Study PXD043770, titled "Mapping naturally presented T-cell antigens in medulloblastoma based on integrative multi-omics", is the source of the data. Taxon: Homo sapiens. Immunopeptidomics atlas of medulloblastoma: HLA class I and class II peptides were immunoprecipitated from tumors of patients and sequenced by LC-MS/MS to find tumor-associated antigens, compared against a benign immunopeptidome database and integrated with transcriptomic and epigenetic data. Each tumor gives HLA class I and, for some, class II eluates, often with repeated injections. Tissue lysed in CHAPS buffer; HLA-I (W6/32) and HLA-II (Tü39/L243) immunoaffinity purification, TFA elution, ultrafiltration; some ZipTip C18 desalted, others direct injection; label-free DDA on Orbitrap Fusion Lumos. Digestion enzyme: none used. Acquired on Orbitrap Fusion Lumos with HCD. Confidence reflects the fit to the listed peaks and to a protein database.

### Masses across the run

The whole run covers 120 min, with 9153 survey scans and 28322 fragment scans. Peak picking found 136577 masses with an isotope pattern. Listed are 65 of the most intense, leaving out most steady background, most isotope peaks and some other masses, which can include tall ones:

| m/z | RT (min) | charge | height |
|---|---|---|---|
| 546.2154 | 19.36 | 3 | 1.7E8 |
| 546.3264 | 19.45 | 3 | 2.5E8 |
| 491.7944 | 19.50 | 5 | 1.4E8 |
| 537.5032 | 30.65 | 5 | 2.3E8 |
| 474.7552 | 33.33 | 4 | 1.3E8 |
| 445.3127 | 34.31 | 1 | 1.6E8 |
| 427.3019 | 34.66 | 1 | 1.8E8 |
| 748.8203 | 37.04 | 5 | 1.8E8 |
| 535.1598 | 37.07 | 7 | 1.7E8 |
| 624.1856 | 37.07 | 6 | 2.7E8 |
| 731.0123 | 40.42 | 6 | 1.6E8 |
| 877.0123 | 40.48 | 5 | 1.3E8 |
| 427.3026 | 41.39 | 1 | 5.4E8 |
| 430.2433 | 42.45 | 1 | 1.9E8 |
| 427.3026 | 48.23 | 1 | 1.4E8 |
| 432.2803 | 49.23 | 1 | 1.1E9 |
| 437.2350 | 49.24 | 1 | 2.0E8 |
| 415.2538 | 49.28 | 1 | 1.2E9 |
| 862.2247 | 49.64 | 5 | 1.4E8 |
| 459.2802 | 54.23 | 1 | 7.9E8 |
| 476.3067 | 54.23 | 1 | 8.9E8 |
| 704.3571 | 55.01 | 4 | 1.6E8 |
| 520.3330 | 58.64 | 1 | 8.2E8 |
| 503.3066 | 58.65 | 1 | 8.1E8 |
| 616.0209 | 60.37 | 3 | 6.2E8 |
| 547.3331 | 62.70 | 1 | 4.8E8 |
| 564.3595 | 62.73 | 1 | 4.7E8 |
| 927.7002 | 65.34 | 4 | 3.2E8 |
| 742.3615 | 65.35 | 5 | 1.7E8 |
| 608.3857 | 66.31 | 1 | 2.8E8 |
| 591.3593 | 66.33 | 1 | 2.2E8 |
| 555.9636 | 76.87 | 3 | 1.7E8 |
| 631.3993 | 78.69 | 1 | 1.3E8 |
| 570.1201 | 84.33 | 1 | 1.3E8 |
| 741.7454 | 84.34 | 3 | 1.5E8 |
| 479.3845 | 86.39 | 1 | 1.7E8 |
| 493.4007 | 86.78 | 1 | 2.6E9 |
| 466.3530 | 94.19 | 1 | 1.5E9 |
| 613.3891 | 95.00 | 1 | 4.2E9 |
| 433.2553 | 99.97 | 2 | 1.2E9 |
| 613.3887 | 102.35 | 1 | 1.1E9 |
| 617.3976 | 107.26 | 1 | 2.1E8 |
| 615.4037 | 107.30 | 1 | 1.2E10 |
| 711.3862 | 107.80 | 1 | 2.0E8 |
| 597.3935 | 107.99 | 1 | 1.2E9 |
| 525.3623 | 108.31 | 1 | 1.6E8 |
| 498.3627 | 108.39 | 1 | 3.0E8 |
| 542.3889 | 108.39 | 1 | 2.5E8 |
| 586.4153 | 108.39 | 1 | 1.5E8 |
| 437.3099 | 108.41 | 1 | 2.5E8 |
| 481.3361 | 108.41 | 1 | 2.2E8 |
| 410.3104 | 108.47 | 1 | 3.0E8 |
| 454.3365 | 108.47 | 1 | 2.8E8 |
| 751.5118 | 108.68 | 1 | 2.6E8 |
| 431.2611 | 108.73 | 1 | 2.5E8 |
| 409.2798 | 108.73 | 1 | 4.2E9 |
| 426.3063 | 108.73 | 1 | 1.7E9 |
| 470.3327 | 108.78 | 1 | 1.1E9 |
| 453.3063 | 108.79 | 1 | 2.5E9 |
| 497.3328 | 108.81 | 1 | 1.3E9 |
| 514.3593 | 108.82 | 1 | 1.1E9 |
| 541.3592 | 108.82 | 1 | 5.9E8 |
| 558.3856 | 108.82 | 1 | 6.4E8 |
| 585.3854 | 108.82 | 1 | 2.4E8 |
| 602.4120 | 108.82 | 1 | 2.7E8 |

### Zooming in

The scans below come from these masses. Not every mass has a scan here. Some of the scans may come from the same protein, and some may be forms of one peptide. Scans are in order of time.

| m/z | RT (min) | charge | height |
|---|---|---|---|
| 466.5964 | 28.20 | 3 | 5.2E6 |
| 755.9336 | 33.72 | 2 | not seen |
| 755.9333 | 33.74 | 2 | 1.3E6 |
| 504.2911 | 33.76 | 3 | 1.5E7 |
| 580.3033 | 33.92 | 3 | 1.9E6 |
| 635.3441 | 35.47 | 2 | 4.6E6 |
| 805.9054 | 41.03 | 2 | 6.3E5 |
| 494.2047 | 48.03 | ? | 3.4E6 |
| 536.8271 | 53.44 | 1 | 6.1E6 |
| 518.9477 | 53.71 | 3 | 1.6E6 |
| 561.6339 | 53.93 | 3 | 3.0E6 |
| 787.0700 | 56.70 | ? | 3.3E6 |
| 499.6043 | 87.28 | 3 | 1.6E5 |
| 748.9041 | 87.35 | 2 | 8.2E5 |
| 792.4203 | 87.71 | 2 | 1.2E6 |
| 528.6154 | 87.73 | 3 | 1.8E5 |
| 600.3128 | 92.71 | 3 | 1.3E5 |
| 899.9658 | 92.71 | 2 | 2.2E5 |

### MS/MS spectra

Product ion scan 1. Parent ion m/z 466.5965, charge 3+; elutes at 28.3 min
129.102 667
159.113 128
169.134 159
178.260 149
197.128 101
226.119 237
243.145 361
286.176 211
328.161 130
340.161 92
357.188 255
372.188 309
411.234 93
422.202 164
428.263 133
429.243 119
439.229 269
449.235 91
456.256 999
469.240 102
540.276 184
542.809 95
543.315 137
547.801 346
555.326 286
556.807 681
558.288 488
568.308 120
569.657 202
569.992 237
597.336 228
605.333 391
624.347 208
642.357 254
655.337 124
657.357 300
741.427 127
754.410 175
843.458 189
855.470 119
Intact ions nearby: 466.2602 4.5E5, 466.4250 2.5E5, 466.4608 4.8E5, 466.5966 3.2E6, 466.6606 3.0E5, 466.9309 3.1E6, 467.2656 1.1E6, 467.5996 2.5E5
Ions assigned: b_4 at 456.256 | b_10++ at 556.807 | b_11++ at 605.333 | b_2 at 243.145 | b_10-H2O++ at 547.801 | NKE internal at 372.188 | y_6 at 657.357 | b_5 at 555.326 | b_4-NH3 at 439.229 | b_3 at 357.188 | b_6 at 642.357 | b_2-NH3 at 226.119 | y_3 at 286.176 | b_6-H2O at 624.347 | y_8 at 843.458 | PV-CO internal at 169.134 | y_5 at 543.315 | a_4 at 428.263 | NNV internal at 328.161 | b_7 at 741.427 | b_8 at 855.470 | SVNK internal at 429.243 | NKEP internal at 469.240 | PV internal at 197.128 | b_3-NH3 at 340.161
What it could be: {"KNNVVSVNKEPVA": "almost certain"}
Protein: Transforming growth factor-beta-induced protein ig-h3 (TGFBI, Q15582)

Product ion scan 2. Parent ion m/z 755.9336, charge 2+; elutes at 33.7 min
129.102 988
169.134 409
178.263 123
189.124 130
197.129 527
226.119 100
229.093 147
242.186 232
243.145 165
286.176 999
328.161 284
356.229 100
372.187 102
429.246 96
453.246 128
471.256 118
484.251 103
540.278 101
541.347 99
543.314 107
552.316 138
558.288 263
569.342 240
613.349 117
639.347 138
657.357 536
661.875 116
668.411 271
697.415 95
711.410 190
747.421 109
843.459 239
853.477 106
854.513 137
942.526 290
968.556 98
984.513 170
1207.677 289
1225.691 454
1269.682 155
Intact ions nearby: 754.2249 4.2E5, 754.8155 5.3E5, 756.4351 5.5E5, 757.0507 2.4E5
Compared with scan 1, the neutral mass is about 113.08 Da heavier. Shared peaks include that scan's y_3, y_5, y_6 and y_8. Shifted by that mass: that scan's b_2 to 356.229 (b_3 here), b_4 to 569.342 (b_5 here), b_5 to 668.411 (b_6 here), b_7 to 854.513 (b_8 here), b_8 to 968.556 (b_9 here).
Ions assigned: y_3 at 286.176 | y_6 at 657.357 | PV internal at 197.129 | b_11 at 1225.691 | PV-CO internal at 169.134 | y_9 at 942.526 | b_11-H2O at 1207.677 | NNV internal at 328.161 | b_6 at 668.411 | b_5 at 569.342 | y_8 at 843.459 | b_2 at 242.186 | b_13++ at 711.410 | KN internal at 243.145 | y_12 at 1269.682 | NN internal at 229.093 | b_5-NH3 at 552.316 | y_6-H2O at 639.347 | b_8 at 854.513 | y_2 at 189.124 | b_4-NH3 at 453.246 | VNKE internal at 471.256 | b_11++ at 613.349 | b_12++ at 661.875 | precursor-NH3++ at 747.421 | y_5 at 543.314 | NKE internal at 372.187 | b_3 at 356.229 | a_5 at 541.347 | b_9 at 968.556 | SVNK internal at 429.246
What it could be: {"LKNNVVSVNKEPVA": "almost certain"}
Protein: Transforming growth factor-beta-induced protein ig-h3 (TGFBI, Q15582)

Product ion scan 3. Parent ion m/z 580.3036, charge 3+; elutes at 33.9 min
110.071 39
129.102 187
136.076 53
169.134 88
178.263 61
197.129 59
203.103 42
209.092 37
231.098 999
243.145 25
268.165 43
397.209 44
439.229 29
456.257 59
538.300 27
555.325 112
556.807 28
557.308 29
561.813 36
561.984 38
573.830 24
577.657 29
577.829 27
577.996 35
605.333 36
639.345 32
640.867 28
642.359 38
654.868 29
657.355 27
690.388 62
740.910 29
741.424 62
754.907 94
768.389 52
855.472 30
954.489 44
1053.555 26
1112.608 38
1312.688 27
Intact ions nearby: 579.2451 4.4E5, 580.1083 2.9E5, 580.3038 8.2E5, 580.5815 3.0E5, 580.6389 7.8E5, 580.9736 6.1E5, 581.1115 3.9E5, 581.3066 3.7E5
Against scan 1, this peptide measures about 341.12 Da heavier. The peaks in common include scan 1's b_2, b_4, b_5, b_6, b_7, b_8, b_10++ and b_11++.
Ions assigned: y_2 at 231.098 | b_5 at 555.325 | b_14++ at 754.907 | PV-CO internal at 169.134 | b_13++ at 690.388 | b_7 at 741.424 | b_4 at 456.257 | PV internal at 197.129 | EPVA internal at 397.209 | PVA internal at 268.165 | b_6 at 642.359 | b_10 at 1112.608 | b_11++ at 605.333 | b_8 at 855.472 | b_4-NH3 at 439.229 | b_12++ at 654.868 | b_10++ iso1 at 557.308 | b_10++ at 556.807 | b_5-NH3 at 538.300 | b_2 at 243.145
What it could be: {"KNNVVSVNKEPVAEPD": "almost certain"}
Protein: Transforming growth factor-beta-induced protein ig-h3 (TGFBI, Q15582)

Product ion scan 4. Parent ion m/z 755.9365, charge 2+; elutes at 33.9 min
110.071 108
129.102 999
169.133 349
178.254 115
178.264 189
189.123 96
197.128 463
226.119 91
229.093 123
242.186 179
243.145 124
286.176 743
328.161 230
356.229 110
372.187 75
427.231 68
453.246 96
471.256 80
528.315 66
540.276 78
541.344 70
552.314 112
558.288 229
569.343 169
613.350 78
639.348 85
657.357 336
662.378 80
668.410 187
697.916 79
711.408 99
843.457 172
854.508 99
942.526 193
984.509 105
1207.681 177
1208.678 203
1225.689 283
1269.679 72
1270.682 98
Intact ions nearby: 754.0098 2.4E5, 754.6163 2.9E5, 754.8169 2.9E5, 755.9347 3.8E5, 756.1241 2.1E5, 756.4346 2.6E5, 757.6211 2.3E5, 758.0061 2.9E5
The same precursor as scan 2 and at about the same time. Shared peaks include that scan's b_11++, b_13++, y_2, y_3, y_6, y_8, y_9 and y_12.
Ions assigned: y_3 at 286.176 | PV internal at 197.128 | PV-CO internal at 169.133 | y_6 at 657.357 | b_11 at 1225.689 | NNV internal at 328.161 | b_11-H2O iso1 at 1208.678 | y_9 at 942.526 | b_6 at 668.410 | b_2 at 242.186 | b_11-H2O at 1207.681 | y_8 at 843.457 | b_5 at 569.343 | KN internal at 243.145 | NN internal at 229.093 | b_5-NH3 at 552.314 | b_3 at 356.229 | b_8 at 854.508 | b_13++ at 711.408 | y_12 iso1 at 1270.682 | y_2 at 189.123 | b_4-NH3 at 453.246 | y_6-H2O at 639.348 | VNKE internal at 471.256 | b_11++ at 613.350 | NKE internal at 372.187 | y_12 at 1269.679 | a_5 at 541.344 | NNVV internal at 427.231
What it could be: {"LKNNVVSVNKEPVA": "almost certain"}
Protein: Transforming growth factor-beta-induced protein ig-h3 (TGFBI, Q15582)

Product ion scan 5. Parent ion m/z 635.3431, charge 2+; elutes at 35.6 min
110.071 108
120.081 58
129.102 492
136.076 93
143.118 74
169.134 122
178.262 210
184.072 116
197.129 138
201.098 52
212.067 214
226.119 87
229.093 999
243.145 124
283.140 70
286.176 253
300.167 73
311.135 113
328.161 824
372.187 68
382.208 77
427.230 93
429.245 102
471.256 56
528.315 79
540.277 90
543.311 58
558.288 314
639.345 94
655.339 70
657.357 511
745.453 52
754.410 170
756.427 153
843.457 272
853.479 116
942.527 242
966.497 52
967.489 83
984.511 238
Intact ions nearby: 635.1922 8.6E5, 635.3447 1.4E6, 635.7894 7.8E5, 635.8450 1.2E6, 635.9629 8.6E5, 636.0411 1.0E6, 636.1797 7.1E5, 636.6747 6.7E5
Relative to scan 1, this peptide measures about 128.10 Da lighter. The peaks in common include scan 1's y_3, y_5, y_6 and y_8. Shifted by that mass: that scan's b_3 to 229.093 (b_2 here), b_4 to 328.161 (b_3 here), b_5 to 427.230 (b_4 here).
Ions assigned: b_2 at 229.093 | b_3 at 328.161 | y_6 at 657.357 | y_8 at 843.457 | y_3 at 286.176 | y_9 at 942.527 | b_9 at 984.511 | b_2-NH3 at 212.067 | y_7 at 756.427 | PV internal at 197.129 | NK internal at 243.145 | PV-CO internal at 169.134 | b_3-NH3 at 311.135 | SVNK internal at 429.245 | y_6-H2O at 639.345 | b_4 at 427.230 | b_9-NH3 at 967.489 | a_3 at 300.167 | NKE internal at 372.187 | y_5 at 543.311 | VNKE internal at 471.256 | b_9-H2O at 966.497 | a_2 at 201.098
What it could be: {"NNVVSVNKEPVA": "almost certain"}
Protein: Transforming growth factor-beta-induced protein ig-h3 (TGFBI, Q15582)

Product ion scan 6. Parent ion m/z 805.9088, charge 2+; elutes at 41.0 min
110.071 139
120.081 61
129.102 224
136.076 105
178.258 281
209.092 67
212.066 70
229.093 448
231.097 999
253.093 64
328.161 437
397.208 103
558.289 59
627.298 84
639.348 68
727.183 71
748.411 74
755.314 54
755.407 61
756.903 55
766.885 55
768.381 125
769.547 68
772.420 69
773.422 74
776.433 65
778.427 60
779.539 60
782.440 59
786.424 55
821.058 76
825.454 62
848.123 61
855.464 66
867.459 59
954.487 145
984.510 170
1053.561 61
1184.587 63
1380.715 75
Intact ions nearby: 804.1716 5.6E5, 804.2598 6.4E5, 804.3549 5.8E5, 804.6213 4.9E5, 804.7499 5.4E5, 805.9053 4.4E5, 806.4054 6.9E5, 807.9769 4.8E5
Compared with scan 3, this peptide measures about 128.09 Da lighter. The peaks in common include scan 3's y_2. Moved by the same mass: that scan's b_4 to 328.161 (b_3 here), b_10 to 984.510 (b_9 here).
Ions assigned: y_2 at 231.097 | b_2 at 229.093 | b_3 at 328.161 | b_9 at 984.510 | EPVA internal at 397.208 | y_6 at 627.298 | b_13 at 1380.715 | b_2-NH3 at 212.066 | b_8 at 855.464 | y_11 at 1184.587
What it could be: {"NNVVSVNKEPVAEPD": "highly likely"}
Protein: Transforming growth factor-beta-induced protein ig-h3 (TGFBI, Q15582)

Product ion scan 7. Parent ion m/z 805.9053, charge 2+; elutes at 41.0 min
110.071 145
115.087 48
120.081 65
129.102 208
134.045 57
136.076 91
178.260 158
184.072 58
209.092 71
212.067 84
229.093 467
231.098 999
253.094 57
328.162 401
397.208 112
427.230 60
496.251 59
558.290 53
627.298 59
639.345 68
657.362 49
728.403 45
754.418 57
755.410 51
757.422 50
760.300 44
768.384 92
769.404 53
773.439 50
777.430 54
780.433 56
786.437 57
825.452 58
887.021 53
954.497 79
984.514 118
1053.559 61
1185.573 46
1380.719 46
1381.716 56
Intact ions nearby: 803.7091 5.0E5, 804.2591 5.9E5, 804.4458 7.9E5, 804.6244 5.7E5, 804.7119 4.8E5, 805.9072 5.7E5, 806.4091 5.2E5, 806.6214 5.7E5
The same precursor as scan 6 and at about the same time. The peaks in common include that scan's b_2, b_3, b_9, b_13, y_2 and y_6.
Ions assigned: y_2 at 231.098 | b_2 at 229.093 | b_3 at 328.162 | b_9 at 984.514 | EPVA internal at 397.208 | b_2-NH3 at 212.067 | b_4 at 427.230 | y_6 at 627.298 | b_5-H2O at 496.251 | y_1 at 134.045 | b_13 iso1 at 1381.716 | b_13 at 1380.719
What it could be: {"NNVVSVNKEPVAEPD": "highly likely"}
Protein: Transforming growth factor-beta-induced protein ig-h3 (TGFBI, Q15582)

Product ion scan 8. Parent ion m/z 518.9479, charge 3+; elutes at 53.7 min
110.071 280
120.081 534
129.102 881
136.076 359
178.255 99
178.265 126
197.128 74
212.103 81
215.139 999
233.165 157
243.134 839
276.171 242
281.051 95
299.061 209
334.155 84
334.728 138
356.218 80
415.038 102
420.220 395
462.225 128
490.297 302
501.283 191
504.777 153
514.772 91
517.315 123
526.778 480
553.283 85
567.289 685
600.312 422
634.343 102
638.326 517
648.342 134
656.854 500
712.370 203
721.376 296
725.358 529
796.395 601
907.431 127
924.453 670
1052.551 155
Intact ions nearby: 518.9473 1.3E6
Ions assigned: a_2 at 215.139 | b_2 at 243.134 | y_5 at 567.289 | y_9 at 924.453 | y_8 at 796.395 | Imm-F at 120.081 | y_7 at 725.358 | y_6 at 638.326 | y_12++ at 656.854 | y_10++ at 526.778 | y_11++ at 600.312 | y_4 at 420.220 | y_13++ at 721.376 | FK internal at 276.171 | y_13-H2O++ at 712.370 | y_10 at 1052.551 | y_12-NH3++ at 648.342 | y_9-NH3 at 907.431 | IFKQ internal at 517.315 | b_3 at 356.218
What it could be: {"LEIFKQASAFSRAS": "almost certain"}
Protein: Transforming growth factor-beta-induced protein ig-h3 (TGFBI, Q15582)

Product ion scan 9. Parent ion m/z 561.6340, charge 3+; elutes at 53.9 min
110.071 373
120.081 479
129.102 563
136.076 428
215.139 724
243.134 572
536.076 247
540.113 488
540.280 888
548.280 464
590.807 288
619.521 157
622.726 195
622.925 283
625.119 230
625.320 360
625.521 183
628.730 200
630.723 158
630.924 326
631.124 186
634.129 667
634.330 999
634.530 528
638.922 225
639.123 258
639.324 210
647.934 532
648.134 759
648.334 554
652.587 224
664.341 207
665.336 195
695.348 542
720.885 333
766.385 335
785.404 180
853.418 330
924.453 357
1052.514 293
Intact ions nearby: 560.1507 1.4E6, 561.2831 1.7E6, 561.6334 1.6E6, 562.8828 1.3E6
Against scan 8, the neutral mass is about 128.06 Da heavier. Shared peaks include that scan's b_2. Moved by the same mass: that scan's y_4 to 548.280 (y_5 here), y_5 to 695.348 (y_6 here), y_6 to 766.385 (y_7 here), y_7 to 853.418 (y_8 here), y_8 to 924.453 (y_9 here).
Ions assigned: a_2 at 215.139 | b_2 at 243.134 | y_6 at 695.348 | Imm-F at 120.081 | y_5 at 548.280 | y_9 at 924.453 | y_7 at 766.385 | y_13++ at 720.885 | y_8 at 853.418 | y_10 at 1052.514 | y_11++ at 590.807 | y_12++ at 664.341 | y_14++ at 785.404
What it could be: {"LEIFKQASAFSRASQ": "almost certain"}
Protein: Transforming growth factor-beta-induced protein ig-h3 (TGFBI, Q15582)

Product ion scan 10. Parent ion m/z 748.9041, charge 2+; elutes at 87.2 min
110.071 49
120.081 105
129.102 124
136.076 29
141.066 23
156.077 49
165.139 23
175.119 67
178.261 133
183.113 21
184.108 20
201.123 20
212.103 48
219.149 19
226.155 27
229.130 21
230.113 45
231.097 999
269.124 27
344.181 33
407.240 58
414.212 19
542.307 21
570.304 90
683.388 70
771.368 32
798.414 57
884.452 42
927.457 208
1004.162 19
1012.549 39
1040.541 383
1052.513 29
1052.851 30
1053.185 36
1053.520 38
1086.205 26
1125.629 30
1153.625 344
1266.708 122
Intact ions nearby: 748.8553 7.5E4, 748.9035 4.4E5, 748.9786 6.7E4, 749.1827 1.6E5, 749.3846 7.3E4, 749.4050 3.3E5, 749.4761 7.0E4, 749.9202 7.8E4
Ions assigned: y_2 at 231.097 | b_9 at 1040.541 | b_10 at 1153.625 | b_8 at 927.457 | a_2 at 129.102 | b_11 at 1266.708 | b_5 at 570.304 | b_6 at 683.388 | b_4 at 407.240 | b_7 at 798.414 | Imm-H at 110.071 | a_9 at 1012.549 | y_3 at 344.181 | a_10 at 1125.629 | Imm-Y at 136.076 | a_5 at 542.307 | IHY internal at 414.212
What it could be: {"GVIHYIDELLIPD": "almost certain"}
Protein: Transforming growth factor-beta-induced protein ig-h3 (TGFBI, Q15582)

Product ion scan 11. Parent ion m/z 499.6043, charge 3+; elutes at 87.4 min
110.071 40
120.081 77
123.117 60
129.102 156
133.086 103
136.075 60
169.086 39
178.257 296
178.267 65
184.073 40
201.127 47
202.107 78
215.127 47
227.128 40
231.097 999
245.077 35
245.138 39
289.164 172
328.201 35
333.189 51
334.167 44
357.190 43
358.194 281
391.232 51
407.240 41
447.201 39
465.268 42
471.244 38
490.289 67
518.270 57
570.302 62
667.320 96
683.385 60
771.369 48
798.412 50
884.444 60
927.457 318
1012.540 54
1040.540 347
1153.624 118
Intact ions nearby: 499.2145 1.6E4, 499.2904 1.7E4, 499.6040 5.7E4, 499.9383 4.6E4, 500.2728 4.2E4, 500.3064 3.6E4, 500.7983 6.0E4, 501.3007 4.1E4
The same neutral mass as scan 10, at another charge and at about the same time. The peaks in common include that scan's b_4, b_5, b_6, b_7, b_8, b_9, b_10 and y_2.
Ions assigned: y_2 at 231.097 | b_9 at 1040.540 | b_8 at 927.457 | a_2 at 129.102 | b_10 at 1153.624 | b_5 at 570.302 | b_6 at 683.385 | Imm-Y at 136.075 | a_9 at 1012.540 | b_6-H2O++ at 333.189 | b_7 at 798.412 | b_4 at 407.240 | Imm-H at 110.071 | IDEL internal at 471.244 | DE internal at 245.077
What it could be: {"GVIHYIDELLIPD": "almost certain"}
Protein: Transforming growth factor-beta-induced protein ig-h3 (TGFBI, Q15582)

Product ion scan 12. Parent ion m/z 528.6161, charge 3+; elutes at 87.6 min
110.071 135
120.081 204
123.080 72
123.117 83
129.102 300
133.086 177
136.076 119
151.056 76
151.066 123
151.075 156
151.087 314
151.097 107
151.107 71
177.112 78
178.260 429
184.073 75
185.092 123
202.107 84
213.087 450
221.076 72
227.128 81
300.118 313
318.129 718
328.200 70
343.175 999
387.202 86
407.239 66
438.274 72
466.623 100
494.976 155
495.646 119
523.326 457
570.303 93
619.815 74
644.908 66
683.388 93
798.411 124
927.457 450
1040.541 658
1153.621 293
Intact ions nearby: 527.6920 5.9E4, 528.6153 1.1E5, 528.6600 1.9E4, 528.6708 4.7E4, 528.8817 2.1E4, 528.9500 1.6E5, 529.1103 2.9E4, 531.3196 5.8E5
Compared with scan 10, this peptide measures about 87.03 Da heavier. Recurring here: scan 10's b_4, b_5, b_6, b_7, b_8, b_9 and b_10. Moved by the same mass: scan 10's y_2 to 318.129 (y_3 here).
Ions assigned: y_3 at 318.129 | b_9 at 1040.541 | b_8 at 927.457 | PD internal at 213.087 | y_3-H2O at 300.118 | a_2 at 129.102 | b_10 at 1153.621 | Imm-H at 110.071 | b_7 at 798.411 | PD-CO internal at 185.092 | Imm-Y at 136.076 | b_5 at 570.303 | b_6 at 683.388 | y_2 at 221.076 | b_4 at 407.239
What it could be: {"GVIHYIDELLIPDS": "almost certain"}
Protein: Transforming growth factor-beta-induced protein ig-h3 (TGFBI, Q15582)

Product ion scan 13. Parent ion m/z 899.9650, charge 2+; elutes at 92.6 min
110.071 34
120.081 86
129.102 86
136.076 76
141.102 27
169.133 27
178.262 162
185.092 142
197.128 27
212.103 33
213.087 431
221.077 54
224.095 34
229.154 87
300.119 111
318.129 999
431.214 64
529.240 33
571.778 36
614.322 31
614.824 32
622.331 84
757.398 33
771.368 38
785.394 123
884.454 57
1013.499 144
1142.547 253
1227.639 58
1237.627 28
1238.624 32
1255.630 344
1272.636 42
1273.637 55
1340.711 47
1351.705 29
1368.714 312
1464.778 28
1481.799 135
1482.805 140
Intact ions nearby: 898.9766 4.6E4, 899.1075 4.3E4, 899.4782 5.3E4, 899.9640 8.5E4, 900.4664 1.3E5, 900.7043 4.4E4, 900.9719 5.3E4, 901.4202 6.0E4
Compared with scan 12, this peptide measures about 215.09 Da heavier. Recurring here: that scan's y_2 and y_3. Shifted by that mass: scan 12's b_4 to 622.331 (b_6 here), b_5 to 785.394 (b_7 here), b_7 to 1013.499 (b_9 here), b_8 to 1142.547 (b_10 here), b_9 to 1255.630 (b_11 here).
Ions assigned: y_3 at 318.129 | PD internal at 213.087 | b_11 at 1255.630 | b_12 at 1368.714 | b_10 at 1142.547 | b_9 at 1013.499 | PD-CO internal at 185.092 | b_13 iso1 at 1482.805 | b_13 at 1481.799 | b_7 at 785.394 | y_3-H2O at 300.119 | b_6 at 622.331 | Imm-Y at 136.076 | y_4 at 431.214 | a_11 at 1227.639 | y_2 at 221.077 | b_10++ at 571.778 | Imm-H at 110.071 | HYID internal at 529.240 | a_7 at 757.398 | b_11-H2O iso1 at 1238.624 | b_11-H2O at 1237.627 | b_13-NH3 at 1464.778
What it could be: {"TNGVIHYIDELLIPDS": "almost certain"}
Protein: Transforming growth factor-beta-induced protein ig-h3 (TGFBI, Q15582)

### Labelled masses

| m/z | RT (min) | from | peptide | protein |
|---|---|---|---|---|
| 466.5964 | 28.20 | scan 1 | KNNVVSVNKEPVA | TGFBI |
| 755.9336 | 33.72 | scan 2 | LKNNVVSVNKEPVA | TGFBI |
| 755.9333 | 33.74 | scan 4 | LKNNVVSVNKEPVA | TGFBI |
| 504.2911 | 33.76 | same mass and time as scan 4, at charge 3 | LKNNVVSVNKEPVA | TGFBI |
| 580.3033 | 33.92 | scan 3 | KNNVVSVNKEPVAEPD | TGFBI |
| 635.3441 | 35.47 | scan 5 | NNVVSVNKEPVA | TGFBI |
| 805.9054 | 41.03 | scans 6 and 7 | NNVVSVNKEPVAEPD | TGFBI |
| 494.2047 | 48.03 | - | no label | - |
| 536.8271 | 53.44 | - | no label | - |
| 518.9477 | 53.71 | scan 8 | LEIFKQASAFSRAS | TGFBI |
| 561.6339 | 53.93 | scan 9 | LEIFKQASAFSRASQ | TGFBI |
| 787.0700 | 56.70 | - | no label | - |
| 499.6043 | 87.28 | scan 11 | GVIHYIDELLIPD | TGFBI |
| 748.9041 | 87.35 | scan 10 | GVIHYIDELLIPD | TGFBI |
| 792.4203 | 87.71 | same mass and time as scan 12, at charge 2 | GVIHYIDELLIPDS | TGFBI |
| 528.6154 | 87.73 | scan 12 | GVIHYIDELLIPDS | TGFBI |
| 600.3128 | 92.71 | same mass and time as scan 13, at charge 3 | TNGVIHYIDELLIPDS | TGFBI |
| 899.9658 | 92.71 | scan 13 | TNGVIHYIDELLIPDS | TGFBI |

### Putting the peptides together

- Scans 1, 2, 3, 4, 5, 6, 7, 8, 9, 10, 11, 12 and 13: 10 peptides of Transforming growth factor-beta-induced protein ig-h3 (TGFBI, Q15582). These scans cover residues 360-375, 601-617 and 651-665 of its 683 residues.